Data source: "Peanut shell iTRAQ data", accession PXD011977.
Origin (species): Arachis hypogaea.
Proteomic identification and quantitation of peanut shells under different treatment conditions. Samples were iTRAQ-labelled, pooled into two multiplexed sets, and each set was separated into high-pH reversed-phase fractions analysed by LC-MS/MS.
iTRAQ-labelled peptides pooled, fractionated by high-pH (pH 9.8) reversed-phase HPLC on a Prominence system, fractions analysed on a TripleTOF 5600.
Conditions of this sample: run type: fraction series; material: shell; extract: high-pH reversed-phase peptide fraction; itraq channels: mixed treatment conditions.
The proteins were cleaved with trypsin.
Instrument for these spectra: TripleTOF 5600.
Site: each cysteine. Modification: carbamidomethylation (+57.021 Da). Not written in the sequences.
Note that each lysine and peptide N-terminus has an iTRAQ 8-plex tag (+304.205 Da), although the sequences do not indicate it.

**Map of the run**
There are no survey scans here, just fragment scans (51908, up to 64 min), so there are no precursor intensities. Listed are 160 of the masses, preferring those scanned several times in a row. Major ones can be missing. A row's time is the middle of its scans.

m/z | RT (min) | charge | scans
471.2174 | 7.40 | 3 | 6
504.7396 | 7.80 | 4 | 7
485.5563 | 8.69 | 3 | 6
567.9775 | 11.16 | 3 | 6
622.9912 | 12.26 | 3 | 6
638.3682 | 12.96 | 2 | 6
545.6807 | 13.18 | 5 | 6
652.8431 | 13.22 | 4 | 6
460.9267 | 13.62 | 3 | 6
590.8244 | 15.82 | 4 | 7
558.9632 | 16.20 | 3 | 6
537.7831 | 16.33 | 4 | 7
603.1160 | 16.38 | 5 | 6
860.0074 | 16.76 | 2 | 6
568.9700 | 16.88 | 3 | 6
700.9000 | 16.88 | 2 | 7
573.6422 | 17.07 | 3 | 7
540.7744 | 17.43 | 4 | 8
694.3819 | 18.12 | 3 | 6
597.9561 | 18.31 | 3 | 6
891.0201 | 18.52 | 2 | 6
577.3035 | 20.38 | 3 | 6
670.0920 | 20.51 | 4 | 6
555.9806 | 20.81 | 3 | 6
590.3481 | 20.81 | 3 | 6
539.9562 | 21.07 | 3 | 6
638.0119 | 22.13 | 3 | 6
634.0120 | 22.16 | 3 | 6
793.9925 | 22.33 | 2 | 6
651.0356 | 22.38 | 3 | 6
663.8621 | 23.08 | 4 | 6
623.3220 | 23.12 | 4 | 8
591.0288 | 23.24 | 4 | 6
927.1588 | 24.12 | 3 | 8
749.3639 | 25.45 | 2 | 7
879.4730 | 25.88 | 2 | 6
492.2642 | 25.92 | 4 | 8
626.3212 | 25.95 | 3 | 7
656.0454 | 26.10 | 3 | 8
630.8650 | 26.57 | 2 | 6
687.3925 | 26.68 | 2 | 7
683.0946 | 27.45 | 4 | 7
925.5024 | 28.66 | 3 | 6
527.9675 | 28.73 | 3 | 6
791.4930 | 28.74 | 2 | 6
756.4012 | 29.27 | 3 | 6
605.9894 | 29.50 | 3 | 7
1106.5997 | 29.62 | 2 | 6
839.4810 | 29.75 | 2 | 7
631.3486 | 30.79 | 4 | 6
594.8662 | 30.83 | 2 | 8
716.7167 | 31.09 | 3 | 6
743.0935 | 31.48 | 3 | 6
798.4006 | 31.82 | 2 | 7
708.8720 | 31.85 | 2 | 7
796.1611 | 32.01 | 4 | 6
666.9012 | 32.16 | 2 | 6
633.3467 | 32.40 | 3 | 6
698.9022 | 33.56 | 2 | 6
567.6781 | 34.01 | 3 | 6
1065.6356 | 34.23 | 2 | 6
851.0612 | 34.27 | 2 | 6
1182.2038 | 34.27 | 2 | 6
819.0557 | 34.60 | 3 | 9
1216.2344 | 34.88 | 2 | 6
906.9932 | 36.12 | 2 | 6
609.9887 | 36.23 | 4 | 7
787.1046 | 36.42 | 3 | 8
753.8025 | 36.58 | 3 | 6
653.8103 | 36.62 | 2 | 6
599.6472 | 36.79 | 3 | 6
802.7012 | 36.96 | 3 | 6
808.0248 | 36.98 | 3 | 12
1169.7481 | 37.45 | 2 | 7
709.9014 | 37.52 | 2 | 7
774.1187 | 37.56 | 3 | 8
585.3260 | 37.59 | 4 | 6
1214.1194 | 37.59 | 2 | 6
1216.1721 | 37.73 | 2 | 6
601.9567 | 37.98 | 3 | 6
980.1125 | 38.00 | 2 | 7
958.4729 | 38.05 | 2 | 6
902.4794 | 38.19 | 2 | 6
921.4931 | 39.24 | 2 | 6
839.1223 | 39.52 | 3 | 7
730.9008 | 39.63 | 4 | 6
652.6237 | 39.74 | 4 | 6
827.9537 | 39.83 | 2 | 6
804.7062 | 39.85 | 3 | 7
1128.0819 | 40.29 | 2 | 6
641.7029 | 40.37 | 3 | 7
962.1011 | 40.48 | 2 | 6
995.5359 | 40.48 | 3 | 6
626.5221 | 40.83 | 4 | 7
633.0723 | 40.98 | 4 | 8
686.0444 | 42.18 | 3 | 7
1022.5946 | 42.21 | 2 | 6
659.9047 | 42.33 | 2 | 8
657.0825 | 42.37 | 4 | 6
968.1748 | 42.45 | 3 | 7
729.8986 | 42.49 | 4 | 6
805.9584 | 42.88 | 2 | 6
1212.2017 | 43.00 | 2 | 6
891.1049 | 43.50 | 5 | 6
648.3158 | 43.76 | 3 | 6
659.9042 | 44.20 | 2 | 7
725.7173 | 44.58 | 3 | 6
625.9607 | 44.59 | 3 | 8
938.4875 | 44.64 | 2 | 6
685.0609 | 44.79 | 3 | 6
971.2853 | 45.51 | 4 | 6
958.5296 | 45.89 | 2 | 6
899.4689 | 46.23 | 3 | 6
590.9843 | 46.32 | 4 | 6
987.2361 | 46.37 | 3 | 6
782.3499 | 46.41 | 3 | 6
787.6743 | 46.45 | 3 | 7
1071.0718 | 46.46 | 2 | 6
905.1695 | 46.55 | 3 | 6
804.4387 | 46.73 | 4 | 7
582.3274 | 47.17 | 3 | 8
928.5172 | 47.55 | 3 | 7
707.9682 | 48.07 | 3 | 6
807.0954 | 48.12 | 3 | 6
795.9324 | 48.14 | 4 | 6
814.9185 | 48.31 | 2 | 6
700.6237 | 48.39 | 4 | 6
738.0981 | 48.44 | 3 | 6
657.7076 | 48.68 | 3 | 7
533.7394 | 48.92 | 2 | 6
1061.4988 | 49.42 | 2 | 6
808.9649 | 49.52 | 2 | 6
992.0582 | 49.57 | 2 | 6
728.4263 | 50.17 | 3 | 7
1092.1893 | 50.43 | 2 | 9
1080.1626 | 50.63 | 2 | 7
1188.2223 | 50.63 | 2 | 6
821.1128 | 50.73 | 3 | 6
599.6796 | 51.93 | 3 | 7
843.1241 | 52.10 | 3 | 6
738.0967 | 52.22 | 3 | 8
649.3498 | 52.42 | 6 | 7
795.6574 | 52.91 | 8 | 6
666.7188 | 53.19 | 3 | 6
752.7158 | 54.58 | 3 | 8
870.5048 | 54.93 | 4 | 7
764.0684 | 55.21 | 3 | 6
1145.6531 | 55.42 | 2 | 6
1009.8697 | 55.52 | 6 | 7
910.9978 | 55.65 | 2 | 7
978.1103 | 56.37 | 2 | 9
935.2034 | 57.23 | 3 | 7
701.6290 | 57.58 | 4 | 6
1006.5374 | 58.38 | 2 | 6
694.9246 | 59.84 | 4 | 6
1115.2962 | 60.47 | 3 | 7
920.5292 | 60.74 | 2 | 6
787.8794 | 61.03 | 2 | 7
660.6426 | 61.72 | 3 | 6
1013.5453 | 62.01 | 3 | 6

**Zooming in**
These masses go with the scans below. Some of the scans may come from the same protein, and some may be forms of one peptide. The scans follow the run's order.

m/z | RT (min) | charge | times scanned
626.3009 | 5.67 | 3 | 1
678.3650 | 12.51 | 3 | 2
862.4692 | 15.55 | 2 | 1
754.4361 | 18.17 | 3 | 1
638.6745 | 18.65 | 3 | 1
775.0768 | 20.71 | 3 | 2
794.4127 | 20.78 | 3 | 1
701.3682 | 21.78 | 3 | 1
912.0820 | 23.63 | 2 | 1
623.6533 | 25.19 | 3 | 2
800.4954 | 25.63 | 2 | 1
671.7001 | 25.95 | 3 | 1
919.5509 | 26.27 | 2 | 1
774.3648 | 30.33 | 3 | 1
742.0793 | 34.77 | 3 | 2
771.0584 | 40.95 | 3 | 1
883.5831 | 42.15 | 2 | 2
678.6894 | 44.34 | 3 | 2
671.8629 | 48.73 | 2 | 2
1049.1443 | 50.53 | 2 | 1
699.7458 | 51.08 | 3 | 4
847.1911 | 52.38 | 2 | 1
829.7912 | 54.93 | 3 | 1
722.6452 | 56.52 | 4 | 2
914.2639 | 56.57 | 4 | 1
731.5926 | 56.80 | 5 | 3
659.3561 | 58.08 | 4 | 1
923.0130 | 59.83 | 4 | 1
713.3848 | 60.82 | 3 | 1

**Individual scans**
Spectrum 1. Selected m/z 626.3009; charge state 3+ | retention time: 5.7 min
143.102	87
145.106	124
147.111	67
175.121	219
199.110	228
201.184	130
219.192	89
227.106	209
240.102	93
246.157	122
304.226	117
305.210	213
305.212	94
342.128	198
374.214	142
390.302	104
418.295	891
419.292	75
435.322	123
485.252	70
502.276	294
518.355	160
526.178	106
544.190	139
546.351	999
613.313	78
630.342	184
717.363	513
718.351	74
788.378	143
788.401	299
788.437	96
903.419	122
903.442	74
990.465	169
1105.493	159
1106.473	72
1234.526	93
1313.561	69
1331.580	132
Proposed peptide: LQPEDSDASQQQAR (very strong, 99%)
From: Protein-lysine N-methyltransferase Ahy_B04g071885 (Ahy_B04g071885, A0A444ZLW1)
Matched peaks:
143.102	87	n/a
145.106	124	n/a
147.111	67	n/a
175.121	219	y1
199.110	228	n/a
201.184	130	n/a
219.192	89	n/a
227.106	209	n/a
240.102	93	n/a
246.157	122	y2
304.226	117	n/a
305.210	213	n/a
305.212	94	intact tag
342.128	198	PED internal
374.214	142	y3
390.302	104	a1
418.295	891	b1
419.292	75	n/a
435.322	123	n/a
485.252	70	y4-NH3
502.276	294	y4
518.355	160	a2
526.178	106	n/a
544.190	139	PEDSD internal
546.351	999	b2
613.313	78	y5-NH3
630.342	184	y5
717.363	513	y6
718.351	74	n/a
788.378	143	n/a
788.401	299	y7
788.437	96	n/a
903.419	122	y8
903.442	74	n/a
990.465	169	y9
1105.493	159	y10
1106.473	72	n/a
1234.526	93	y11
1313.561	69	y12-H2O
1331.580	132	y12

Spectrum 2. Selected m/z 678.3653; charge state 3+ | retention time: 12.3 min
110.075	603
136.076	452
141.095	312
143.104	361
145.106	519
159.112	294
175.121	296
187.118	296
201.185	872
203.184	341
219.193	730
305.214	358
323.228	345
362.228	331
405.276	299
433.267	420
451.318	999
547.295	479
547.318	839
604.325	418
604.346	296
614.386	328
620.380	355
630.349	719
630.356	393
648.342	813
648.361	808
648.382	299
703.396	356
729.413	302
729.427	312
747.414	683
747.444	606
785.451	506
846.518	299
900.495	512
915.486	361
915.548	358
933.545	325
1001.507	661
Proposed peptide: unknown

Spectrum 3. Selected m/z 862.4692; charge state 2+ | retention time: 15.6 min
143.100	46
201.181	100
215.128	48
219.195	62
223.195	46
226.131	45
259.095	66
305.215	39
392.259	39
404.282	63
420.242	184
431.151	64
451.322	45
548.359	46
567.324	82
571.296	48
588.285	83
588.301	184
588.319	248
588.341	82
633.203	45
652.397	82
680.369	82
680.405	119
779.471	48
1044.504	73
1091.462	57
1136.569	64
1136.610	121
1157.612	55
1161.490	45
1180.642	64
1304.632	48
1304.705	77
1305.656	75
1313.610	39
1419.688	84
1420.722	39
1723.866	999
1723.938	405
Proposed peptide: DFIVQGGDPTGTGR (strong, 90%)
From: Peptidyl-prolyl cis-trans isomerase (Ahy_A06g028282, A0A444YPU8)
Matched peaks:
143.100	46	n/a
201.181	100	n/a
215.128	48	n/a
219.195	62	n/a
223.195	46	n/a
226.131	45	n/a
259.095	66	n/a
305.215	39	intact tag
392.259	39	n/a
404.282	63	n/a
420.242	184	b1
431.151	64	n/a
451.322	45	n/a
548.359	46	n/a
567.324	82	b2
571.296	48	y6-NH3
588.285	83	n/a
588.301	184	n/a
588.319	248	y6
588.341	82	n/a
633.203	45	n/a
652.397	82	a3
680.369	82	n/a
680.405	119	b3
779.471	48	b4
1044.504	73	y11
1091.462	57	n/a
1136.569	64	b8
1136.610	121	n/a
1157.612	55	y12
1161.490	45	n/a
1180.642	64	n/a
1304.632	48	n/a
1304.705	77	n/a
1305.656	75	n/a
1313.610	39	n/a
1419.688	84	n/a
1420.722	39	n/a
1723.866	999	n/a
1723.938	405	n/a

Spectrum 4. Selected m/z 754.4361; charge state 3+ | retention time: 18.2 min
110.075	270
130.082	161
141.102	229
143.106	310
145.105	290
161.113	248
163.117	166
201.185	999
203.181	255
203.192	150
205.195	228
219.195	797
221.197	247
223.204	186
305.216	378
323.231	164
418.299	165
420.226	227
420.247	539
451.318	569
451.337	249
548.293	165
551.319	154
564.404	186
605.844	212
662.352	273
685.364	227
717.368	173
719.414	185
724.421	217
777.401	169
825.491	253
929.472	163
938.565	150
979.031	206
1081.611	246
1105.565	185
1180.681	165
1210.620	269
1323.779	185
Proposed peptide: DNKDELLTCIK (very strong, 99%)
From: MD-2-related lipid-recognition domain-containing protein (Ahy_A03g015757, A0A445E1E3)
Matched peaks:
110.075	270	n/a
130.082	161	n/a
141.102	229	n/a
143.106	310	n/a
145.105	290	n/a
161.113	248	n/a
163.117	166	n/a
201.185	999	n/a
203.181	255	n/a
203.192	150	n/a
205.195	228	n/a
219.195	797	n/a
221.197	247	n/a
223.204	186	n/a
305.216	378	intact tag
323.231	164	n/a
418.299	165	n/a
420.226	227	n/a
420.247	539	b1
451.318	569	y1
451.337	249	n/a
548.293	165	n/a
551.319	154	n/a
564.404	186	y2
605.844	212	n/a
662.352	273	n/a
685.364	227	n/a
717.368	173	n/a
719.414	185	n/a
724.421	217	y3
777.401	169	n/a
825.491	253	y4
929.472	163	n/a
938.565	150	y5
979.031	206	n/a
1081.611	246	b4
1105.565	185	n/a
1180.681	165	y7
1210.620	269	n/a
1323.779	185	n/a

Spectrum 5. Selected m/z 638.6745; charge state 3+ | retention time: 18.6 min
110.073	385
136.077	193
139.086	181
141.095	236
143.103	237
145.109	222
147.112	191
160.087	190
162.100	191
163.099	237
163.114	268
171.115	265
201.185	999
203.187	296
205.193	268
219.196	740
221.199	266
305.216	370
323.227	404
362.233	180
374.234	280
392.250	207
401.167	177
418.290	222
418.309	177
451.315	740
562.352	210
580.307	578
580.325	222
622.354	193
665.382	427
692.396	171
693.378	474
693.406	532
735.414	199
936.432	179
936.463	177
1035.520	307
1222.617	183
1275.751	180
Proposed peptide: SMGLPTSDELQK (strong, 90%)
From: CS domain-containing protein (Ahy_A08g038016, A0A445BSD7)
Matched peaks:
110.073	385	n/a
136.077	193	n/a
139.086	181	n/a
141.095	236	n/a
143.103	237	n/a
145.109	222	n/a
147.112	191	n/a
160.087	190	n/a
162.100	191	n/a
163.099	237	n/a
163.114	268	n/a
171.115	265	n/a
201.185	999	n/a
203.187	296	n/a
205.193	268	n/a
219.196	740	n/a
221.199	266	n/a
305.216	370	n/a
323.227	404	n/a
362.233	180	n/a
374.234	280	n/a
392.250	207	b1
401.167	177	n/a
418.290	222	n/a
418.309	177	n/a
451.315	740	y1
562.352	210	y2-NH3
580.307	578	b3
580.325	222	n/a
622.354	193	n/a
665.382	427	n/a
692.396	171	n/a
693.378	474	b4
693.406	532	n/a
735.414	199	n/a
936.432	179	n/a
936.463	177	n/a
1035.520	307	n/a
1222.617	183	b9
1275.751	180	n/a

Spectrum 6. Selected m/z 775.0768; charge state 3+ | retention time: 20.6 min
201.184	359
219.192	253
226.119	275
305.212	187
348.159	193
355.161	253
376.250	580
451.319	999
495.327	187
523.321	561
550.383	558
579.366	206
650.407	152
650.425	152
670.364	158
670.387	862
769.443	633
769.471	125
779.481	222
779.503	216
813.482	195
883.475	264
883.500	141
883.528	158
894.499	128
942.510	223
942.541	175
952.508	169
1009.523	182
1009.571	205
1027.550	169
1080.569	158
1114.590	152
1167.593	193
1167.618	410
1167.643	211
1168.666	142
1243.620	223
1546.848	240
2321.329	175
Proposed peptide: AFFVNSGSEANDTQVK selected as M+1 (weak, 50%) or AFFVNSGSEAN[Deamidated]DTQVK (very weak, 35%)
The extra dalton could be deamidation or an isotope peak.
From: Uncharacterized protein (Ahy_B03g067675, A0A445A7Q0)
Matched peaks, taking the likeliest candidate:
201.184	359	n/a
219.192	253	n/a
226.119	275	n/a
305.212	187	intact tag
348.159	193	n/a
355.161	253	n/a
376.250	580	b1
451.319	999	y1
495.327	187	a2
523.321	561	b2
550.383	558	y2
579.366	206	n/a
650.407	152	n/a
650.425	152	n/a
670.364	158	n/a
670.387	862	b3
769.443	633	b4
769.471	125	n/a
779.481	222	n/a
779.503	216	y4
813.482	195	n/a
883.475	264	n/a
883.500	141	b5
883.528	158	n/a
894.499	128	n/a
942.510	223	n/a
942.541	175	n/a
952.508	169	b6-H2O
1009.523	182	b7-H2O
1009.571	205	n/a
1027.550	169	b7
1080.569	158	n/a
1114.590	152	b8
1167.593	193	n/a
1167.618	410	n/a
1167.643	211	n/a
1168.666	142	n/a
1243.620	223	b9
1546.848	240	n/a
2321.329	175	n/a

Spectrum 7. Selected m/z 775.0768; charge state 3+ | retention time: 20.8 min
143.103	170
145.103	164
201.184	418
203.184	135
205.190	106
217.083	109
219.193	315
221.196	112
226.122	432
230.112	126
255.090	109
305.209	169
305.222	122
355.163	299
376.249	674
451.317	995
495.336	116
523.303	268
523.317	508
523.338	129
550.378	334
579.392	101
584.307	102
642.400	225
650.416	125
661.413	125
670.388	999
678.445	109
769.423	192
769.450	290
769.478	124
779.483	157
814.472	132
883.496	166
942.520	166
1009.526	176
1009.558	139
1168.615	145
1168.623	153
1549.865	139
Proposed peptide: AFFVNSGSEAN[Deamidated]DTQVK (weak, 60%) or AFFVNSGSEANDTQVK selected as M+1 (very weak, 35%)
The extra dalton could be deamidation or an isotope peak.
From: Uncharacterized protein (Ahy_B03g067675, A0A445A7Q0)
Matched peaks, taking the likeliest candidate:
143.103	170	n/a
145.103	164	n/a
201.184	418	n/a
203.184	135	n/a
205.190	106	n/a
217.083	109	SE internal
219.193	315	n/a
221.196	112	n/a
226.122	432	n/a
230.112	126	TQ internal
255.090	109	n/a
305.209	169	n/a
305.222	122	n/a
355.163	299	n/a
376.249	674	b1
451.317	995	y1
495.336	116	n/a
523.303	268	n/a
523.317	508	b2
523.338	129	n/a
550.378	334	y2
579.392	101	n/a
584.307	102	n/a
642.400	225	a3
650.416	125	n/a
661.413	125	y3-NH3
670.388	999	b3
678.445	109	y3
769.423	192	n/a
769.450	290	b4
769.478	124	n/a
779.483	157	y4
814.472	132	n/a
883.496	166	b5
942.520	166	n/a
1009.526	176	b7-H2O
1009.558	139	y6
1168.615	145	n/a
1168.623	153	n/a
1549.865	139	n/a

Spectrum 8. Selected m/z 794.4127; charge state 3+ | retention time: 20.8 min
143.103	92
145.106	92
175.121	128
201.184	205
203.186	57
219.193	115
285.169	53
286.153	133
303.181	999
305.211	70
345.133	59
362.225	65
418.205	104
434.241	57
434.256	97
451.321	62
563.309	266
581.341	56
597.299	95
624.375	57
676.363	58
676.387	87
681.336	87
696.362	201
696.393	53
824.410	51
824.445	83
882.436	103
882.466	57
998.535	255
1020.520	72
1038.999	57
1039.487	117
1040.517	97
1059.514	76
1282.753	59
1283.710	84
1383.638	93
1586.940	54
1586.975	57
Proposed peptide: GSNITGADFTDVPLRDDQR (strong, 90%)
From: Thylakoid lumenal 15 kDa protein (Ahy_B03g063062, A0A444ZW84)
Matched peaks:
143.103	92	n/a
145.106	92	n/a
175.121	128	y1
201.184	205	n/a
203.186	57	n/a
219.193	115	n/a
285.169	53	y2-H2O
286.153	133	y2-NH3
303.181	999	y2
305.211	70	intact tag
345.133	59	n/a
362.225	65	n/a
418.205	104	y3
434.241	57	n/a
434.256	97	n/a
451.321	62	n/a
563.309	266	b3
581.341	56	n/a
597.299	95	PLRDD internal
624.375	57	n/a
676.363	58	n/a
676.387	87	b4
681.336	87	y11++
696.362	201	n/a
696.393	53	n/a
824.410	51	n/a
824.445	83	n/a
882.436	103	y7-NH3
882.466	57	n/a
998.535	255	y8
1020.520	72	b8
1038.999	57	n/a
1039.487	117	n/a
1040.517	97	n/a
1059.514	76	n/a
1282.753	59	n/a
1283.710	84	n/a
1383.638	93	n/a
1586.940	54	n/a
1586.975	57	n/a

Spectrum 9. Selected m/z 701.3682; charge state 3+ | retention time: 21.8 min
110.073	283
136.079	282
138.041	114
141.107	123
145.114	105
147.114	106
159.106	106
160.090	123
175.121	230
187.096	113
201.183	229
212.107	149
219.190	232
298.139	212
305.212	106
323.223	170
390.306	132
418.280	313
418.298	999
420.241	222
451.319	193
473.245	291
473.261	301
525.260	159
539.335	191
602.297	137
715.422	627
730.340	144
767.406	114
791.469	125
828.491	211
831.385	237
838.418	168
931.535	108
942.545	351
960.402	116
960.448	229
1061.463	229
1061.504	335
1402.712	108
Proposed peptide: LPAELNVTETQEPNSR (very strong, 99%)
From: peptidylprolyl isomerase (Ahy_B07g088718, A0A444YFA4)
Matched peaks:
110.073	283	n/a
136.079	282	n/a
138.041	114	n/a
141.107	123	n/a
145.114	105	n/a
147.114	106	n/a
159.106	106	n/a
160.090	123	n/a
175.121	230	y1
187.096	113	n/a
201.183	229	n/a
212.107	149	n/a
219.190	232	n/a
298.139	212	PAE internal
305.212	106	intact tag
323.223	170	n/a
390.306	132	a1
418.280	313	n/a
418.298	999	b1
420.241	222	n/a
451.319	193	n/a
473.245	291	y4
473.261	301	n/a
525.260	159	n/a
539.335	191	n/a
602.297	137	y5
715.422	627	b4
730.340	144	y6
767.406	114	n/a
791.469	125	n/a
828.491	211	n/a
831.385	237	y7
838.418	168	n/a
931.535	108	n/a
942.545	351	b6
960.402	116	n/a
960.448	229	y8
1061.463	229	n/a
1061.504	335	y9
1402.712	108	n/a

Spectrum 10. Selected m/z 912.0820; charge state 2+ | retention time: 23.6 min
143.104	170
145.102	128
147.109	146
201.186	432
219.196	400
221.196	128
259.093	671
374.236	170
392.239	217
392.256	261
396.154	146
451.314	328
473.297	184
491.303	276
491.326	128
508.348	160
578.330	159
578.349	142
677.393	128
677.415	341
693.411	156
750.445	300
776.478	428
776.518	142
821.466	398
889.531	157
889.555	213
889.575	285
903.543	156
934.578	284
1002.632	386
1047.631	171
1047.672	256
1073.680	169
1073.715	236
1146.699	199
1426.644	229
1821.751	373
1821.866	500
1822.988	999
Proposed peptide: SVSVVLLAGGQGK (very strong, 99%)
From: 2-C-methyl-D-erythritol 4-phosphate cytidylyltransferase, chloroplastic (Ahy_B01g056256, A0A445AYE6)
Matched peaks:
143.104	170	n/a
145.102	128	n/a
147.109	146	n/a
201.186	432	n/a
219.196	400	n/a
221.196	128	n/a
259.093	671	n/a
374.236	170	n/a
392.239	217	b1
392.256	261	n/a
396.154	146	n/a
451.314	328	y1
473.297	184	b2-H2O
491.303	276	b2
491.326	128	n/a
508.348	160	y2
578.330	159	n/a
578.349	142	b3
677.393	128	n/a
677.415	341	b4
693.411	156	y4
750.445	300	y5
776.478	428	b5
776.518	142	n/a
821.466	398	y6
889.531	157	n/a
889.555	213	n/a
889.575	285	b6
903.543	156	precursor-NH3++
934.578	284	y7
1002.632	386	b7
1047.631	171	y8
1047.672	256	n/a
1073.680	169	b8
1073.715	236	n/a
1146.699	199	y9
1426.644	229	n/a
1821.751	373	n/a
1821.866	500	n/a
1822.988	999	n/a

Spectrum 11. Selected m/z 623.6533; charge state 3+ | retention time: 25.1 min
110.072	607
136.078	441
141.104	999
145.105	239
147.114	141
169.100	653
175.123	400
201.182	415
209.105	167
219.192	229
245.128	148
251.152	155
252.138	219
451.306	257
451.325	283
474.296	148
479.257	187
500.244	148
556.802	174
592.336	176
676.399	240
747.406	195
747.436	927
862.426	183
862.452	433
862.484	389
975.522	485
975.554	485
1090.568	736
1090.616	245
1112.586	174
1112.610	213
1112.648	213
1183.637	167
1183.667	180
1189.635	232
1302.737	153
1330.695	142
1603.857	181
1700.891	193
Proposed peptide: DSSGQLSLGGRMNSR (very weak, 25%) or LFHCIFYFFDR (very weak, 15%)
The fragments do not clearly separate these candidates.
Matched peaks, taking the likeliest candidate:
110.072	607	n/a
136.078	441	n/a
141.104	999	n/a
145.105	239	n/a
147.114	141	n/a
169.100	653	n/a
175.123	400	n/a
201.182	415	n/a
209.105	167	n/a
219.192	229	n/a
245.128	148	y2-NH3
251.152	155	n/a
252.138	219	n/a
451.306	257	n/a
451.325	283	n/a
474.296	148	n/a
479.257	187	n/a
500.244	148	n/a
556.802	174	n/a
592.336	176	n/a
676.399	240	n/a
747.406	195	n/a
747.436	927	n/a
862.426	183	n/a
862.452	433	n/a
862.484	389	n/a
975.522	485	n/a
975.554	485	n/a
1090.568	736	y10
1090.616	245	n/a
1112.586	174	n/a
1112.610	213	n/a
1112.648	213	n/a
1183.637	167	n/a
1183.667	180	n/a
1189.635	232	n/a
1302.737	153	n/a
1330.695	142	n/a
1603.857	181	n/a
1700.891	193	n/a

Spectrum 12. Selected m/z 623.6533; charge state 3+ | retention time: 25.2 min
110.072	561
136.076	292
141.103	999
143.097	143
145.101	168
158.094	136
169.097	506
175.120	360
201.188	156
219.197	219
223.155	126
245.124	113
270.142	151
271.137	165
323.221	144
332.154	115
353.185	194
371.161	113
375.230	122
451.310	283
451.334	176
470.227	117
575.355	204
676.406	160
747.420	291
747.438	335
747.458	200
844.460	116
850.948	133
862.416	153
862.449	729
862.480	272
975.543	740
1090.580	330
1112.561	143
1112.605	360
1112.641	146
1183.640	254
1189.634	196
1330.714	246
Proposed peptide: LLESGSNEGSSIESR (very weak, 25%) or LFHCIFYFFDR (very weak, 20%)
The fragments do not clearly separate these candidates.
Matched peaks, taking the likeliest candidate:
110.072	561	n/a
136.076	292	n/a
141.103	999	n/a
143.097	143	n/a
145.101	168	n/a
158.094	136	y1-NH3
169.097	506	n/a
175.120	360	y1
201.188	156	n/a
219.197	219	n/a
223.155	126	n/a
245.124	113	y2-NH3
270.142	151	n/a
271.137	165	n/a
323.221	144	n/a
332.154	115	n/a
353.185	194	n/a
371.161	113	n/a
375.230	122	n/a
451.310	283	n/a
451.334	176	n/a
470.227	117	n/a
575.355	204	n/a
676.406	160	n/a
747.420	291	n/a
747.438	335	n/a
747.458	200	b4
844.460	116	n/a
850.948	133	n/a
862.416	153	n/a
862.449	729	n/a
862.480	272	n/a
975.543	740	n/a
1090.580	330	n/a
1112.561	143	n/a
1112.605	360	n/a
1112.641	146	n/a
1183.640	254	n/a
1189.634	196	n/a
1330.714	246	n/a

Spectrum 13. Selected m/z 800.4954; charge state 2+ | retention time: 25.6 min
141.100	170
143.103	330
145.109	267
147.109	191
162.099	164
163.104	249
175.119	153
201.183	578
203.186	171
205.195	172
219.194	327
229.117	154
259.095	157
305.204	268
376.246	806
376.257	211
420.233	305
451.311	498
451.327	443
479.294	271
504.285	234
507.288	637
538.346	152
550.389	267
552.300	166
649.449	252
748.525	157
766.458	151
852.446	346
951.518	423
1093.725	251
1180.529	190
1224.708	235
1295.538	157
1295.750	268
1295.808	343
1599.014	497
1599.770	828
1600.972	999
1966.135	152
Proposed peptide: AMPTFVVVK (very strong, 99%)
From: Thioredoxin domain-containing protein (Ahy_A10g050952, A0A445BAY6)
Matched peaks:
141.100	170	n/a
143.103	330	n/a
145.109	267	n/a
147.109	191	n/a
162.099	164	n/a
163.104	249	n/a
175.119	153	n/a
201.183	578	n/a
203.186	171	n/a
205.195	172	n/a
219.194	327	n/a
229.117	154	n/a
259.095	157	n/a
305.204	268	n/a
376.246	806	b1
376.257	211	n/a
420.233	305	n/a
451.311	498	y1
451.327	443	n/a
479.294	271	a2
504.285	234	n/a
507.288	637	b2
538.346	152	y7-H2O++
550.389	267	y2
552.300	166	n/a
649.449	252	y3
748.525	157	y4
766.458	151	n/a
852.446	346	b5
951.518	423	b6
1093.725	251	n/a
1180.529	190	n/a
1224.708	235	y8
1295.538	157	n/a
1295.750	268	n/a
1295.808	343	n/a
1599.014	497	n/a
1599.770	828	n/a
1600.972	999	n/a
1966.135	152	n/a

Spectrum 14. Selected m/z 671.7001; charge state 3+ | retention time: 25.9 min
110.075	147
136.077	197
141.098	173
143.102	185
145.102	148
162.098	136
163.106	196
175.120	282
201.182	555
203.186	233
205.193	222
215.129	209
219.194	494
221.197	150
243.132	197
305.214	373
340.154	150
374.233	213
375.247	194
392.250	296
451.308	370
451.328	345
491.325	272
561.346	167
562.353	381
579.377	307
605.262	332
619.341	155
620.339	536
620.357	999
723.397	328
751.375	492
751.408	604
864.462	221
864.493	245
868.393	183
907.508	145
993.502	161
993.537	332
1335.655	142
Proposed peptide: SVEMLELDNVQK (very strong, 99%)
From: RNase H type-1 domain-containing protein (Ahy_B03g062696, A0A444ZV69)
Matched peaks:
110.075	147	n/a
136.077	197	n/a
141.098	173	n/a
143.102	185	n/a
145.102	148	n/a
162.098	136	n/a
163.106	196	n/a
175.120	282	n/a
201.182	555	n/a
203.186	233	n/a
205.193	222	n/a
215.129	209	n/a
219.194	494	n/a
221.197	150	n/a
243.132	197	n/a
305.214	373	intact tag
340.154	150	n/a
374.233	213	n/a
375.247	194	n/a
392.250	296	b1
451.308	370	n/a
451.328	345	y1
491.325	272	b2
561.346	167	n/a
562.353	381	y2-NH3
579.377	307	y2
605.262	332	n/a
619.341	155	n/a
620.339	536	n/a
620.357	999	b3
723.397	328	n/a
751.375	492	n/a
751.408	604	b4
864.462	221	n/a
864.493	245	b5
868.393	183	n/a
907.508	145	y5
993.502	161	n/a
993.537	332	b6
1335.655	142	b9

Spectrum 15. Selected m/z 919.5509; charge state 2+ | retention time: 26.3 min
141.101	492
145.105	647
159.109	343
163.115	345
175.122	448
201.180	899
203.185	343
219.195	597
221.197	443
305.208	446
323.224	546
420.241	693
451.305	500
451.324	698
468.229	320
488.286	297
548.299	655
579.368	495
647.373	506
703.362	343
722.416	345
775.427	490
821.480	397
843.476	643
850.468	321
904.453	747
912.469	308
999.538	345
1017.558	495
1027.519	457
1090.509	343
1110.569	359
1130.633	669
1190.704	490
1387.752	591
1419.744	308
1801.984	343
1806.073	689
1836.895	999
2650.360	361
Proposed peptide: DQVQEILEGAK (very strong, 99%)
From: peptidylprolyl isomerase (Ahy_B07g088718, A0A444YFA4)
Matched peaks:
141.101	492	n/a
145.105	647	n/a
159.109	343	n/a
163.115	345	n/a
175.122	448	n/a
201.180	899	n/a
203.185	343	n/a
219.195	597	n/a
221.197	443	n/a
305.208	446	n/a
323.224	546	n/a
420.241	693	b1
451.305	500	n/a
451.324	698	y1
468.229	320	n/a
488.286	297	n/a
548.299	655	b2
579.368	495	y3
647.373	506	b3
703.362	343	n/a
722.416	345	n/a
775.427	490	b4
821.480	397	n/a
843.476	643	n/a
850.468	321	n/a
904.453	747	b5
912.469	308	n/a
999.538	345	b6-H2O
1017.558	495	b6
1027.519	457	n/a
1090.509	343	n/a
1110.569	359	n/a
1130.633	669	b7
1190.704	490	n/a
1387.752	591	b10
1419.744	308	n/a
1801.984	343	n/a
1806.073	689	n/a
1836.895	999	n/a
2650.360	361	n/a

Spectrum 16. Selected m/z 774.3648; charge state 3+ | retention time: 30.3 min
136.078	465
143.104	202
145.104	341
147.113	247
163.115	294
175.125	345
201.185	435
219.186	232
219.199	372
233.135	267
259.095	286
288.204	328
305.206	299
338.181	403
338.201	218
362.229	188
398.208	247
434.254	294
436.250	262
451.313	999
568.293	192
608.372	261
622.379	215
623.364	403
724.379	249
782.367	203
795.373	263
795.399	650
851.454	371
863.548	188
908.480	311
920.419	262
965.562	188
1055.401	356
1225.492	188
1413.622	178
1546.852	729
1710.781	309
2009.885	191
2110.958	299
Proposed peptide: MSSNAISTGLGDEDWDYR (strong, 90%)
From: Uncharacterized protein (Ahy_A04g021351, A0A445DK22)
Matched peaks:
136.078	465	imm(Y)
143.104	202	n/a
145.104	341	n/a
147.113	247	n/a
163.115	294	n/a
175.125	345	n/a
201.185	435	n/a
219.186	232	n/a
219.199	372	n/a
233.135	267	n/a
259.095	286	n/a
288.204	328	n/a
305.206	299	n/a
338.181	403	y2
338.201	218	n/a
362.229	188	n/a
398.208	247	n/a
434.254	294	n/a
436.250	262	b1
451.313	999	n/a
568.293	192	n/a
608.372	261	n/a
622.379	215	n/a
623.364	403	n/a
724.379	249	n/a
782.367	203	n/a
795.373	263	n/a
795.399	650	b5
851.454	371	n/a
863.548	188	n/a
908.480	311	b6
920.419	262	n/a
965.562	188	n/a
1055.401	356	y8
1225.492	188	y10
1413.622	178	n/a
1546.852	729	n/a
1710.781	309	n/a
2009.885	191	n/a
2110.958	299	n/a

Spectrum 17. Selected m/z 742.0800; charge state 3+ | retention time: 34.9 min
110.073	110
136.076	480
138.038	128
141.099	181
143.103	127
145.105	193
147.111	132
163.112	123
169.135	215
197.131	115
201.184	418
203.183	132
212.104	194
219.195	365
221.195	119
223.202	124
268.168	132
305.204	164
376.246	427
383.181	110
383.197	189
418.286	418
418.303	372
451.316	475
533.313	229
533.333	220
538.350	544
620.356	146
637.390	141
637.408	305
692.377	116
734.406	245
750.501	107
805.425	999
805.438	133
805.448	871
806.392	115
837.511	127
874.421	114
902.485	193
Proposed peptide: LN[Deamidated]SANPVADAESIVSK (strong, 95%)
From: PCI domain-containing protein (Ahy_A07g034732, A0A445CCK0)
Matched peaks:
110.073	110	n/a
136.076	480	n/a
138.038	128	n/a
141.099	181	n/a
143.103	127	n/a
145.105	193	n/a
147.111	132	n/a
163.112	123	n/a
169.135	215	n/a
197.131	115	n/a
201.184	418	n/a
203.183	132	n/a
212.104	194	n/a
219.195	365	n/a
221.195	119	n/a
223.202	124	n/a
268.168	132	PVA internal
305.204	164	n/a
376.246	427	n/a
383.181	110	n/a
383.197	189	n/a
418.286	418	n/a
418.303	372	b1
451.316	475	y1
533.313	229	n/a
533.333	220	b2
538.350	544	y2
620.356	146	b3
637.390	141	n/a
637.408	305	y3
692.377	116	n/a
734.406	245	n/a
750.501	107	y4
805.425	999	n/a
805.438	133	b5
805.448	871	n/a
806.392	115	n/a
837.511	127	n/a
874.421	114	n/a
902.485	193	b6

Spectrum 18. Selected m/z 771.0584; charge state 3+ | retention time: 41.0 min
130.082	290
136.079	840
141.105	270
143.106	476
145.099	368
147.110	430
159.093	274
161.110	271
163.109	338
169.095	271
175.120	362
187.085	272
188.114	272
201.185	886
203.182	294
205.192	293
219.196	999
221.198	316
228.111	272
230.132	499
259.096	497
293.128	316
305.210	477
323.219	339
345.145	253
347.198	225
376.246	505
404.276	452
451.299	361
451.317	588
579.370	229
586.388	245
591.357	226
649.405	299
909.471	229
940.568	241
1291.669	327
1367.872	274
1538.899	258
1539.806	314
Proposed peptide: ASQWDQPVSEYVELAER (weak, 60%) or ASQHCSTQPAPSAQRPAGR (very weak, 15%)
The fragments do not clearly separate these candidates.
From: DNA repair protein (Ahy_B09g097929, A0A444XQC7), if the peptide is right
Matched peaks, taking the likeliest candidate:
130.082	290	n/a
136.079	840	n/a
141.105	270	n/a
143.106	476	n/a
145.099	368	n/a
147.110	430	n/a
159.093	274	imm(W)
161.110	271	n/a
163.109	338	n/a
169.095	271	n/a
175.120	362	y1
187.085	272	n/a
188.114	272	n/a
201.185	886	n/a
203.182	294	n/a
205.192	293	n/a
219.196	999	n/a
221.198	316	n/a
228.111	272	n/a
230.132	499	n/a
259.096	497	n/a
293.128	316	n/a
305.210	477	intact tag
323.219	339	n/a
345.145	253	n/a
347.198	225	n/a
376.246	505	b1
404.276	452	n/a
451.299	361	n/a
451.317	588	n/a
579.370	229	n/a
586.388	245	n/a
591.357	226	n/a
649.405	299	n/a
909.471	229	n/a
940.568	241	n/a
1291.669	327	y11
1367.872	274	n/a
1538.899	258	n/a
1539.806	314	n/a

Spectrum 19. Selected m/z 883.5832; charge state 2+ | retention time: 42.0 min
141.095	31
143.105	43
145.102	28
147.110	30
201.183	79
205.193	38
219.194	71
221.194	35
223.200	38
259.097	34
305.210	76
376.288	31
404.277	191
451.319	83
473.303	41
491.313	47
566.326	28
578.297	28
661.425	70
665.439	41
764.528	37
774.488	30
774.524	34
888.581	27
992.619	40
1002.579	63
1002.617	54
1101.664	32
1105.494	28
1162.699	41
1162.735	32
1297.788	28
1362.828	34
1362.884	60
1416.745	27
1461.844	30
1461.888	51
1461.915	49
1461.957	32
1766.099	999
Proposed peptide: VSIGILDVTLK (very strong, 99%)
From: Peptidyl-prolyl cis-trans isomerase (Ahy_A09g041391, A0A445BCM2)
Matched peaks:
141.095	31	n/a
143.105	43	n/a
145.102	28	n/a
147.110	30	n/a
201.183	79	n/a
205.193	38	n/a
219.194	71	n/a
221.194	35	n/a
223.200	38	n/a
259.097	34	n/a
305.210	76	intact tag
376.288	31	a1
404.277	191	b1
451.319	83	y1
473.303	41	b2-H2O
491.313	47	b2
566.326	28	n/a
578.297	28	n/a
661.425	70	b4
665.439	41	y3
764.528	37	y4
774.488	30	b5
774.524	34	n/a
888.581	27	n/a
992.619	40	y6
1002.579	63	n/a
1002.617	54	b7
1101.664	32	b8
1105.494	28	n/a
1162.699	41	n/a
1162.735	32	y8
1297.788	28	b10-H2O
1362.828	34	y10
1362.884	60	n/a
1416.745	27	n/a
1461.844	30	n/a
1461.888	51	n/a
1461.915	49	n/a
1461.957	32	n/a
1766.099	999	n/a

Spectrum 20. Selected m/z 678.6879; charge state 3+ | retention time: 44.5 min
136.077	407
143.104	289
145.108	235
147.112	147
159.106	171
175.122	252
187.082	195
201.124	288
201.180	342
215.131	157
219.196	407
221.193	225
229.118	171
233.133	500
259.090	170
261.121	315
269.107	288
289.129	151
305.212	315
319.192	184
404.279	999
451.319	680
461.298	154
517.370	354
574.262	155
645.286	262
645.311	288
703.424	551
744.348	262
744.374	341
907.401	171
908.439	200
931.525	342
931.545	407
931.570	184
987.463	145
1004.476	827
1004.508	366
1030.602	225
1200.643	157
Proposed peptide: VIADLDVPYVAMHMR (very strong, 99%)
From: Pterin-binding domain-containing protein (Ahy_A07g037254, A0A445CI71)
Matched peaks:
136.077	407	imm(Y)
143.104	289	n/a
145.108	235	n/a
147.112	147	n/a
159.106	171	n/a
175.122	252	n/a
187.082	195	n/a
201.124	288	n/a
201.180	342	n/a
215.131	157	n/a
219.196	407	n/a
221.193	225	n/a
229.118	171	n/a
233.133	500	n/a
259.090	170	n/a
261.121	315	n/a
269.107	288	n/a
289.129	151	y2-NH3
305.212	315	intact tag
319.192	184	n/a
404.279	999	b1
451.319	680	n/a
461.298	154	n/a
517.370	354	b2
574.262	155	y4
645.286	262	y5
645.311	288	n/a
703.424	551	b4
744.348	262	n/a
744.374	341	y6
907.401	171	n/a
908.439	200	n/a
931.525	342	n/a
931.545	407	b6
931.570	184	n/a
987.463	145	y8-NH3
1004.476	827	y8
1004.508	366	n/a
1030.602	225	b7
1200.643	157	n/a

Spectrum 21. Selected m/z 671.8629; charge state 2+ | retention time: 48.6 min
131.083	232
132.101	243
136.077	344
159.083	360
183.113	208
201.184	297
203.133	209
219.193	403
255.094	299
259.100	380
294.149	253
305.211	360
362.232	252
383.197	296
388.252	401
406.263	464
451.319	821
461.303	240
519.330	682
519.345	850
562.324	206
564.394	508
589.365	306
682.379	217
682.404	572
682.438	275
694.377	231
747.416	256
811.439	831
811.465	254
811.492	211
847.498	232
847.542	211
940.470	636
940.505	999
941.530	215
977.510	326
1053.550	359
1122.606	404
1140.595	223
Proposed peptide: TIYEELSAI (strong, 85%)
From: Protein kinase domain-containing protein (Ahy_Scaffold6g107852, A0A444WNS0)
Matched peaks:
131.083	232	n/a
132.101	243	y1
136.077	344	imm(Y)
159.083	360	n/a
183.113	208	n/a
201.184	297	n/a
203.133	209	n/a
219.193	403	n/a
255.094	299	n/a
259.100	380	n/a
294.149	253	n/a
305.211	360	intact tag
362.232	252	n/a
383.197	296	n/a
388.252	401	n/a
406.263	464	b1
451.319	821	n/a
461.303	240	n/a
519.330	682	n/a
519.345	850	b2
562.324	206	n/a
564.394	508	n/a
589.365	306	n/a
682.379	217	n/a
682.404	572	b3
682.438	275	n/a
694.377	231	n/a
747.416	256	n/a
811.439	831	b4
811.465	254	n/a
811.492	211	n/a
847.498	232	n/a
847.542	211	n/a
940.470	636	n/a
940.505	999	b5
941.530	215	n/a
977.510	326	n/a
1053.550	359	n/a
1122.606	404	b7-H2O
1140.595	223	b7

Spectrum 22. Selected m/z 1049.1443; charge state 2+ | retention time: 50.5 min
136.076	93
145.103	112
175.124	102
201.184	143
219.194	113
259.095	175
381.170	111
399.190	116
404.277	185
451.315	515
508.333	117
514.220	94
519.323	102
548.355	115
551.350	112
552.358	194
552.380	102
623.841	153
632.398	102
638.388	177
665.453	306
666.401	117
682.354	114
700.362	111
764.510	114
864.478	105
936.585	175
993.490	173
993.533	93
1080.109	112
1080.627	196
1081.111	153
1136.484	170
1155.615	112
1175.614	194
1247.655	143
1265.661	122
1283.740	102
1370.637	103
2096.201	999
Proposed peptide: VDILSESLPFIQK (strong, 90%)
From: acetylglutamate kinase (Ahy_B08g089610, A0A444XYC4)
Matched peaks:
136.076	93	n/a
145.103	112	n/a
175.124	102	n/a
201.184	143	n/a
219.194	113	n/a
259.095	175	n/a
381.170	111	n/a
399.190	116	n/a
404.277	185	b1
451.315	515	y1
508.333	117	n/a
514.220	94	n/a
519.323	102	n/a
548.355	115	n/a
551.350	112	n/a
552.358	194	n/a
552.380	102	n/a
623.841	153	n/a
632.398	102	b3
638.388	177	n/a
665.453	306	n/a
666.401	117	n/a
682.354	114	n/a
700.362	111	n/a
764.510	114	n/a
864.478	105	n/a
936.585	175	y5
993.490	173	n/a
993.533	93	n/a
1080.109	112	n/a
1080.627	196	n/a
1081.111	153	n/a
1136.484	170	n/a
1155.615	112	n/a
1175.614	194	n/a
1247.655	143	n/a
1265.661	122	n/a
1283.740	102	n/a
1370.637	103	n/a
2096.201	999	n/a

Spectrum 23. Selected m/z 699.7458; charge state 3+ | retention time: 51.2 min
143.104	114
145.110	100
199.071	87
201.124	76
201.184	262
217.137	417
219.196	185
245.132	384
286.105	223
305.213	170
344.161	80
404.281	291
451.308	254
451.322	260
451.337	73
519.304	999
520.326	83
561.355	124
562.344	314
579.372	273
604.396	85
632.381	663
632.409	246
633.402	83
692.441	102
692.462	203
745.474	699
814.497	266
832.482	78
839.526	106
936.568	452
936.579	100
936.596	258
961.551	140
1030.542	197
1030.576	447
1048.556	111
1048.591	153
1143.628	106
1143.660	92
Same neutral mass as scan 22, at another charge. Shared peaks include scan 22's b1, y1 and y5.
Proposed peptide: VDILSESLPFIQK (very strong, 99%)
From: acetylglutamate kinase (Ahy_B08g089610, A0A444XYC4)
Matched peaks:
143.104	114	n/a
145.110	100	n/a
199.071	87	n/a
201.124	76	LS internal
201.184	262	n/a
217.137	417	n/a
219.196	185	n/a
245.132	384	n/a
286.105	223	n/a
305.213	170	intact tag
344.161	80	n/a
404.281	291	b1
451.308	254	n/a
451.322	260	y1
451.337	73	n/a
519.304	999	b2
520.326	83	n/a
561.355	124	n/a
562.344	314	y2-NH3
579.372	273	y2
604.396	85	a3
632.381	663	b3
632.409	246	n/a
633.402	83	n/a
692.441	102	n/a
692.462	203	y3
745.474	699	b4
814.497	266	b5-H2O
832.482	78	n/a
839.526	106	y4
936.568	452	n/a
936.579	100	y5
936.596	258	n/a
961.551	140	b6
1030.542	197	n/a
1030.576	447	b7-H2O
1048.556	111	n/a
1048.591	153	b7
1143.628	106	n/a
1143.660	92	b8-H2O

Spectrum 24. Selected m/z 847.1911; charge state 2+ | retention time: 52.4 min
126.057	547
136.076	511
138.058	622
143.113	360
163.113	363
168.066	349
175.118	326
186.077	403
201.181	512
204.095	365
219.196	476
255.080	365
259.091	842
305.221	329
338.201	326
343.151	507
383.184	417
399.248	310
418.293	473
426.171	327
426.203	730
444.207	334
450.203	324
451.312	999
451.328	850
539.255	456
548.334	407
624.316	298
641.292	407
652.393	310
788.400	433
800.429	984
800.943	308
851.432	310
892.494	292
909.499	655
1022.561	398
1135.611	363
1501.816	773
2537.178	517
Proposed peptide: unassigned

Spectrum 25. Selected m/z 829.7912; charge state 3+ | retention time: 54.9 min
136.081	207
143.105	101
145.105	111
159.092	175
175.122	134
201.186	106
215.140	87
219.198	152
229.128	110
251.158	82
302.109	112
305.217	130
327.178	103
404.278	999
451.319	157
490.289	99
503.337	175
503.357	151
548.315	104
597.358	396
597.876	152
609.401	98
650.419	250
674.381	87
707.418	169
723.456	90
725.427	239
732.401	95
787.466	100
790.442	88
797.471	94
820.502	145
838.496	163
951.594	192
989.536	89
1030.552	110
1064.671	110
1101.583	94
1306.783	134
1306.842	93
Proposed peptide: VPHSLLLEILTDEGAGTM[Oxidation]ITG (strong, 90%)
From: acetylglutamate kinase (Ahy_B08g089610, A0A444XYC4)
Matched peaks:
136.081	207	n/a
143.105	101	n/a
145.105	111	n/a
159.092	175	n/a
175.122	134	n/a
201.186	106	n/a
215.140	87	n/a
219.198	152	n/a
229.128	110	n/a
251.158	82	n/a
302.109	112	n/a
305.217	130	n/a
327.178	103	n/a
404.278	999	b1
451.319	157	n/a
490.289	99	n/a
503.337	175	n/a
503.357	151	n/a
548.315	104	PHSLL internal
597.358	396	b8++
597.876	152	n/a
609.401	98	n/a
650.419	250	n/a
674.381	87	n/a
707.418	169	b4-H2O
723.456	90	n/a
725.427	239	b4
732.401	95	n/a
787.466	100	n/a
790.442	88	n/a
797.471	94	n/a
820.502	145	b5-H2O
838.496	163	b5
951.594	192	b6
989.536	89	n/a
1030.552	110	n/a
1064.671	110	b7
1101.583	94	n/a
1306.783	134	b9
1306.842	93	n/a

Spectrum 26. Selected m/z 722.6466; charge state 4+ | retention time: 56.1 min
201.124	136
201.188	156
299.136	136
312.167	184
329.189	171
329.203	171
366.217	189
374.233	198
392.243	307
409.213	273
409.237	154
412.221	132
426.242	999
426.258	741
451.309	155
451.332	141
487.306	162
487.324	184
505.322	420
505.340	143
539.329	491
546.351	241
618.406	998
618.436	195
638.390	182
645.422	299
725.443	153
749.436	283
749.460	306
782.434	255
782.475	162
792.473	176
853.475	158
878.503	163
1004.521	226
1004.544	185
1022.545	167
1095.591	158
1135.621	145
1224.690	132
Proposed peptide: SILMEGSLVETQSILEAGSVLPPGR (very strong, 99%)
From: Uncharacterized protein (Ahy_B03g064011, A0A444ZYG1)
Matched peaks:
201.124	136	SL internal
201.188	156	n/a
299.136	136	n/a
312.167	184	y3-NH3
329.189	171	y3
329.203	171	n/a
366.217	189	n/a
374.233	198	n/a
392.243	307	b1
409.213	273	y4-NH3
409.237	154	n/a
412.221	132	n/a
426.242	999	y4
426.258	741	n/a
451.309	155	n/a
451.332	141	n/a
487.306	162	n/a
487.324	184	b2-H2O
505.322	420	b2
505.340	143	n/a
539.329	491	y5
546.351	241	n/a
618.406	998	b3
618.436	195	n/a
638.390	182	y6
645.422	299	n/a
725.443	153	y7
749.436	283	n/a
749.460	306	b4
782.434	255	y8
782.475	162	n/a
792.473	176	n/a
853.475	158	y9
878.503	163	b5
1004.521	226	n/a
1004.544	185	b7-H2O
1022.545	167	b7
1095.591	158	y11
1135.621	145	b8
1224.690	132	n/a

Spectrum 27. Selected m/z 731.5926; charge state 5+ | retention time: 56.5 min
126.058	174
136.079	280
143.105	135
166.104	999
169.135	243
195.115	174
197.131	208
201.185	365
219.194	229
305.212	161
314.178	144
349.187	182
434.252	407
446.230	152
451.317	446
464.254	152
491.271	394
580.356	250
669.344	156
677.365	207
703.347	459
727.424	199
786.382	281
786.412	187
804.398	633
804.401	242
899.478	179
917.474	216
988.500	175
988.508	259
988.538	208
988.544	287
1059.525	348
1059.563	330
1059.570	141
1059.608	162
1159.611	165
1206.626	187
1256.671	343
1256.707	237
Proposed peptide: EGPDTIAAFIAEPVMGAGGVIPPPATYFEK (strong, 90%)
From: Uncharacterized protein (Ahy_B03g067675, A0A445A7Q0)
Matched peaks:
126.058	174	n/a
136.079	280	n/a
143.105	135	n/a
166.104	999	n/a
169.135	243	n/a
195.115	174	n/a
197.131	208	n/a
201.185	365	n/a
219.194	229	n/a
305.212	161	intact tag
314.178	144	n/a
349.187	182	n/a
434.252	407	b1
446.230	152	n/a
451.317	446	y1
464.254	152	n/a
491.271	394	b2
580.356	250	y2
669.344	156	n/a
677.365	207	y9++
703.347	459	b4
727.424	199	y3
786.382	281	b5-H2O
786.412	187	n/a
804.398	633	n/a
804.401	242	b5
899.478	179	b6-H2O
917.474	216	b6
988.500	175	n/a
988.508	259	n/a
988.538	208	b7
988.544	287	n/a
1059.525	348	n/a
1059.563	330	b8
1059.570	141	n/a
1059.608	162	n/a
1159.611	165	y7
1206.626	187	b9
1256.671	343	y8
1256.707	237	n/a

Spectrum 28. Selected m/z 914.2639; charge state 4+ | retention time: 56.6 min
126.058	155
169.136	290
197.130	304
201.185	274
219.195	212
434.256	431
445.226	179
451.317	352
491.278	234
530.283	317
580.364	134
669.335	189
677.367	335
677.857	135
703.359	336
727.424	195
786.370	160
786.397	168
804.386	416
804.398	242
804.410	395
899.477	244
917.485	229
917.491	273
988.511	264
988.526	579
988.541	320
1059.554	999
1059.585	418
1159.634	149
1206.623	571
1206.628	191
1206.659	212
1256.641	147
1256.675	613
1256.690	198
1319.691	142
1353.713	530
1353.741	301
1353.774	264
The same neutral mass as scan 27, at another charge and at about the same time. Recurring here: scan 27's b8, b9, y1, y2, y3, y7, y8 and y9++.
Proposed peptide: EGPDTIAAFIAEPVMGAGGVIPPPATYFEK (very strong, 99%)
From: Uncharacterized protein (Ahy_B03g067675, A0A445A7Q0)
Matched peaks:
126.058	155	n/a
169.136	290	PV-CO internal
197.130	304	PV internal
201.185	274	n/a
219.195	212	n/a
434.256	431	b1
445.226	179	n/a
451.317	352	y1
491.278	234	b2
530.283	317	n/a
580.364	134	y2
669.335	189	n/a
677.367	335	y9++
677.857	135	n/a
703.359	336	b4
727.424	195	y3
786.370	160	n/a
786.397	168	b5-H2O
804.386	416	n/a
804.398	242	n/a
804.410	395	b5
899.477	244	b6-H2O
917.485	229	b6
917.491	273	n/a
988.511	264	n/a
988.526	579	b7
988.541	320	n/a
1059.554	999	b8
1059.585	418	n/a
1159.634	149	y7
1206.623	571	n/a
1206.628	191	b9
1206.659	212	n/a
1256.641	147	n/a
1256.675	613	n/a
1256.690	198	y8
1319.691	142	b10
1353.713	530	n/a
1353.741	301	y9
1353.774	264	n/a

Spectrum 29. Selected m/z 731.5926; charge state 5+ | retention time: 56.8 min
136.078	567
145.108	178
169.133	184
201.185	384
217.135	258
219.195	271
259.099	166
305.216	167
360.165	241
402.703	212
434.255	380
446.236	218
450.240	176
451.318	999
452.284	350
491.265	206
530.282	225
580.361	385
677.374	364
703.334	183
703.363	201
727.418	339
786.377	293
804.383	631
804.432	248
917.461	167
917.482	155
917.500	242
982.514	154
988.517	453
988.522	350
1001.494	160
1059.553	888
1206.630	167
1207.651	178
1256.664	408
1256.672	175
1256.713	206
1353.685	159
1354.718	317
The same precursor as scan 27 and at about the same time. Recurring here: scan 27's b7, b8, b9, y1, y2, y3, y8 and y9++.
Proposed peptide: EGPDTIAAFIAEPVMGAGGVIPPPATYFEK (strong, 90%)
From: Uncharacterized protein (Ahy_B03g067675, A0A445A7Q0)
Matched peaks:
136.078	567	imm(Y)
145.108	178	n/a
169.133	184	n/a
201.185	384	n/a
217.135	258	n/a
219.195	271	n/a
259.099	166	n/a
305.216	167	n/a
360.165	241	n/a
402.703	212	n/a
434.255	380	b1
446.236	218	n/a
450.240	176	n/a
451.318	999	y1
452.284	350	n/a
491.265	206	n/a
530.282	225	n/a
580.361	385	y2
677.374	364	y9++
703.334	183	n/a
703.363	201	b4
727.418	339	y3
786.377	293	n/a
804.383	631	n/a
804.432	248	n/a
917.461	167	n/a
917.482	155	b6
917.500	242	n/a
982.514	154	n/a
988.517	453	n/a
988.522	350	b7
1001.494	160	n/a
1059.553	888	b8
1206.630	167	b9
1207.651	178	n/a
1256.664	408	n/a
1256.672	175	y8
1256.713	206	n/a
1353.685	159	n/a
1354.718	317	n/a

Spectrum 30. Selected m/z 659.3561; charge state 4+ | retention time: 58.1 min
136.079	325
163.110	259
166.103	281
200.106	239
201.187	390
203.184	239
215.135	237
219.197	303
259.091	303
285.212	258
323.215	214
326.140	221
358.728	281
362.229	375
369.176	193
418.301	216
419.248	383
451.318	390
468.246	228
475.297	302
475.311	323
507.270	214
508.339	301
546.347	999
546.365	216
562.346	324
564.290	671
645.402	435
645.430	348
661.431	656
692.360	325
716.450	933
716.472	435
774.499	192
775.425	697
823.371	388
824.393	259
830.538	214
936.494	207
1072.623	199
Proposed peptide: GLAVAIAQNVDTGAILMQGFANR (strong, 90%)
From: Phosphoribosyl-AMP cyclohydrolase domain-containing protein (Ahy_B06g084447, A0A444YRX3)
Matched peaks:
136.079	325	n/a
163.110	259	n/a
166.103	281	n/a
200.106	239	n/a
201.187	390	n/a
203.184	239	n/a
215.135	237	n/a
219.197	303	n/a
259.091	303	n/a
285.212	258	n/a
323.215	214	n/a
326.140	221	n/a
358.728	281	n/a
362.229	375	b1
369.176	193	n/a
418.301	216	n/a
419.248	383	n/a
451.318	390	n/a
468.246	228	n/a
475.297	302	n/a
475.311	323	b2
507.270	214	y4
508.339	301	n/a
546.347	999	b3
546.365	216	n/a
562.346	324	n/a
564.290	671	y5
645.402	435	n/a
645.430	348	b4
661.431	656	n/a
692.360	325	y6
716.450	933	b5
716.472	435	n/a
774.499	192	n/a
775.425	697	n/a
823.371	388	y7
824.393	259	n/a
830.538	214	n/a
936.494	207	n/a
1072.623	199	n/a

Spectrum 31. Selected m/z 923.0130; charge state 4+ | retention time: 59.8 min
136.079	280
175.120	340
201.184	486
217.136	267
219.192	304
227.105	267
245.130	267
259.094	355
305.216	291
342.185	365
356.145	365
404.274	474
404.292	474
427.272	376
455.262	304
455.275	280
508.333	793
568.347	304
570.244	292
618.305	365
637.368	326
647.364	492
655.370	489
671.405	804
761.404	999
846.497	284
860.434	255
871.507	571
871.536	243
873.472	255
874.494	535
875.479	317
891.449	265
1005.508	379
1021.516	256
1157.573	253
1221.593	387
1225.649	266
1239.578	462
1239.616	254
Proposed peptide: VAGDNIM[Oxidation]MSPPFIISPEEVDELISIYGK (moderate, 65%) or VAGDNIMM[Oxidation]SPPFIISPEEVDELISIYGK (very weak, 25%)
The site of the modification is ambiguous.
From: Uncharacterized protein (Ahy_B03g067675, A0A445A7Q0)
Matched peaks, taking the likeliest candidate:
136.079	280	n/a
175.120	340	n/a
201.184	486	n/a
217.136	267	n/a
219.192	304	n/a
227.105	267	n/a
245.130	267	n/a
259.094	355	n/a
305.216	291	n/a
342.185	365	n/a
356.145	365	n/a
404.274	474	b1
404.292	474	n/a
427.272	376	n/a
455.262	304	PPFI internal
455.275	280	n/a
508.333	793	y2
568.347	304	PPFII internal
570.244	292	n/a
618.305	365	n/a
637.368	326	n/a
647.364	492	b4
655.370	489	PPFIIS internal
671.405	804	y3
761.404	999	b5
846.497	284	n/a
860.434	255	n/a
871.507	571	y5
871.536	243	n/a
873.472	255	n/a
874.494	535	b6
875.479	317	n/a
891.449	265	n/a
1005.508	379	n/a
1021.516	256	b7
1157.573	253	n/a
1221.593	387	b9-H2O
1225.649	266	y19++
1239.578	462	n/a
1239.616	254	b9

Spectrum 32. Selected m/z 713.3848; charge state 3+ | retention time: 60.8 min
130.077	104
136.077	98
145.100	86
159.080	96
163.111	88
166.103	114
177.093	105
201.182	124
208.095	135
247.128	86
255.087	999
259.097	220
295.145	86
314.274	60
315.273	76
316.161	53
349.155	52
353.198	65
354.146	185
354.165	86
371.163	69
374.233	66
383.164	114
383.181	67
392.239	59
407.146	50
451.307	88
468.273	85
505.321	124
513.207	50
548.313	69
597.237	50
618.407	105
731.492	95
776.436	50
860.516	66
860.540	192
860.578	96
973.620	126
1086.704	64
Proposed peptide: SLLLEILTDEGAGTMITG (strong, 90%)
From: acetylglutamate kinase (Ahy_B08g089610, A0A444XYC4)
Matched peaks:
130.077	104	n/a
136.077	98	n/a
145.100	86	n/a
159.080	96	n/a
163.111	88	n/a
166.103	114	n/a
177.093	105	n/a
201.182	124	n/a
208.095	135	n/a
247.128	86	n/a
255.087	999	n/a
259.097	220	n/a
295.145	86	n/a
314.274	60	n/a
315.273	76	n/a
316.161	53	n/a
349.155	52	n/a
353.198	65	n/a
354.146	185	n/a
354.165	86	n/a
371.163	69	n/a
374.233	66	n/a
383.164	114	n/a
383.181	67	n/a
392.239	59	b1
407.146	50	n/a
451.307	88	n/a
468.273	85	n/a
505.321	124	b2
513.207	50	n/a
548.313	69	n/a
597.237	50	n/a
618.407	105	b3
731.492	95	b4
776.436	50	n/a
860.516	66	n/a
860.540	192	b5
860.578	96	n/a
973.620	126	b6
1086.704	64	b7

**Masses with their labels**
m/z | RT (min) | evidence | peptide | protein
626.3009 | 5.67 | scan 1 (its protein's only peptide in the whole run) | LQPEDSDASQQQAR | Protein-lysine N-methyltransferase Ahy_B04g071885 (A0A444ZLW1) (rests on one peptide)
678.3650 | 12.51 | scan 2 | unlabelled | -
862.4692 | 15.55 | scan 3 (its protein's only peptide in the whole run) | DFIVQGGDPTGTGR | Peptidyl-prolyl cis-trans isomerase (A0A444YPU8) (rests on one peptide)
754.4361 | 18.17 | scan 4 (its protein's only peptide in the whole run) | DNKDELLTCIK | MD-2-related lipid-recognition domain-containing protein (A0A445E1E3) (rests on one peptide)
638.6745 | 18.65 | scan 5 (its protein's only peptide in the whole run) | SMGLPTSDELQK | CS domain-containing protein (A0A445BSD7) (rests on one peptide)
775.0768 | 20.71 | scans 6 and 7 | AFFVNSGSEAN[Deamidated]DTQVK (uncertain) | Uncharacterized protein (A0A445A7Q0)
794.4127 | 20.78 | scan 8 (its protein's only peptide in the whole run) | GSNITGADFTDVPLRDDQR | Thylakoid lumenal 15 kDa protein (A0A444ZW84) (rests on one peptide)
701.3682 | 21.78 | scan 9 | LPAELNVTETQEPNSR | peptidylprolyl isomerase (A0A444YFA4)
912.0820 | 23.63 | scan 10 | SVSVVLLAGGQGK | 2-C-methyl-D-erythritol 4-phosphate cytidylyltransferase, chloroplastic (A0A445AYE6)
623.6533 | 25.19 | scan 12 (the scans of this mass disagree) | LLESGSNEGSSIESR (only a guess) | -
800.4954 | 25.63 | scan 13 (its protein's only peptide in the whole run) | AMPTFVVVK | Thioredoxin domain-containing protein (A0A445BAY6) (rests on one peptide)
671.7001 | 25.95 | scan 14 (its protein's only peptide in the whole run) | SVEMLELDNVQK | RNase H type-1 domain-containing protein (A0A444ZV69) (rests on one peptide)
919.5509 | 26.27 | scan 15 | DQVQEILEGAK | peptidylprolyl isomerase (A0A444YFA4)
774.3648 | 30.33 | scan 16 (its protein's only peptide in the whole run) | MSSNAISTGLGDEDWDYR | Uncharacterized protein (A0A445DK22) (rests on one peptide)
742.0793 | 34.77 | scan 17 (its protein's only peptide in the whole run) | LN[Deamidated]SANPVADAESIVSK | PCI domain-containing protein (A0A445CCK0) (rests on one peptide)
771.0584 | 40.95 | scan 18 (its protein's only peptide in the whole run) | ASQWDQPVSEYVELAER (uncertain) | DNA repair protein (A0A444XQC7), if the peptide is right (rests on one peptide)
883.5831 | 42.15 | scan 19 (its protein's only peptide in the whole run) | VSIGILDVTLK | Peptidyl-prolyl cis-trans isomerase (A0A445BCM2) (rests on one peptide)
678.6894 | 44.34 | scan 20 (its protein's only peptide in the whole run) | VIADLDVPYVAMHMR | Pterin-binding domain-containing protein (A0A445CI71) (rests on one peptide)
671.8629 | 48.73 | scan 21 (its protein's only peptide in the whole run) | TIYEELSAI | Protein kinase domain-containing protein (A0A444WNS0) (rests on one peptide)
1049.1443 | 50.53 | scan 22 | VDILSESLPFIQK | acetylglutamate kinase (A0A444XYC4)
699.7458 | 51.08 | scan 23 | VDILSESLPFIQK | acetylglutamate kinase (A0A444XYC4)
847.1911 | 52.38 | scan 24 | unlabelled | -
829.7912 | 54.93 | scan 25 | VPHSLLLEILTDEGAGTM[Oxidation]ITG | acetylglutamate kinase (A0A444XYC4)
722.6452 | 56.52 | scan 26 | SILMEGSLVETQSILEAGSVLPPGR | Uncharacterized protein (A0A444ZYG1)
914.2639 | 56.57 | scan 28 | EGPDTIAAFIAEPVMGAGGVIPPPATYFEK | Uncharacterized protein (A0A445A7Q0)
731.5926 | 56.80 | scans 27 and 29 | EGPDTIAAFIAEPVMGAGGVIPPPATYFEK | Uncharacterized protein (A0A445A7Q0)
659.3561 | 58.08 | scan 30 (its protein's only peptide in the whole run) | GLAVAIAQNVDTGAILMQGFANR | Phosphoribosyl-AMP cyclohydrolase domain-containing protein (A0A444YRX3) (rests on one peptide)
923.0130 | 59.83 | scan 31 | VAGDNIM[Oxidation]MSPPFIISPEEVDELISIYGK (site uncertain) | Uncharacterized protein (A0A445A7Q0)
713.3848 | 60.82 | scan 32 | SLLLEILTDEGAGTMITG | acetylglutamate kinase (A0A444XYC4)

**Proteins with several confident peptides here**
- Scans 6, 7, 27, 28, 29 and 31: 3 peptides of Uncharacterized protein (Ahy_B03g067675, A0A445A7Q0). These scans cover residues 219-234, 337-366 and 571-598 of its 615 residues.
- Scans 9 and 15: 2 peptides of peptidylprolyl isomerase (Ahy_B07g088718, A0A444YFA4). These scans cover residues 101-116 and 530-540 of its 556 residues.
- Scans 22, 23, 25 and 32: 3 peptides of acetylglutamate kinase (Ahy_B08g089610, A0A444XYC4). These scans cover residues 70-82 and 327-347 of its 347 residues.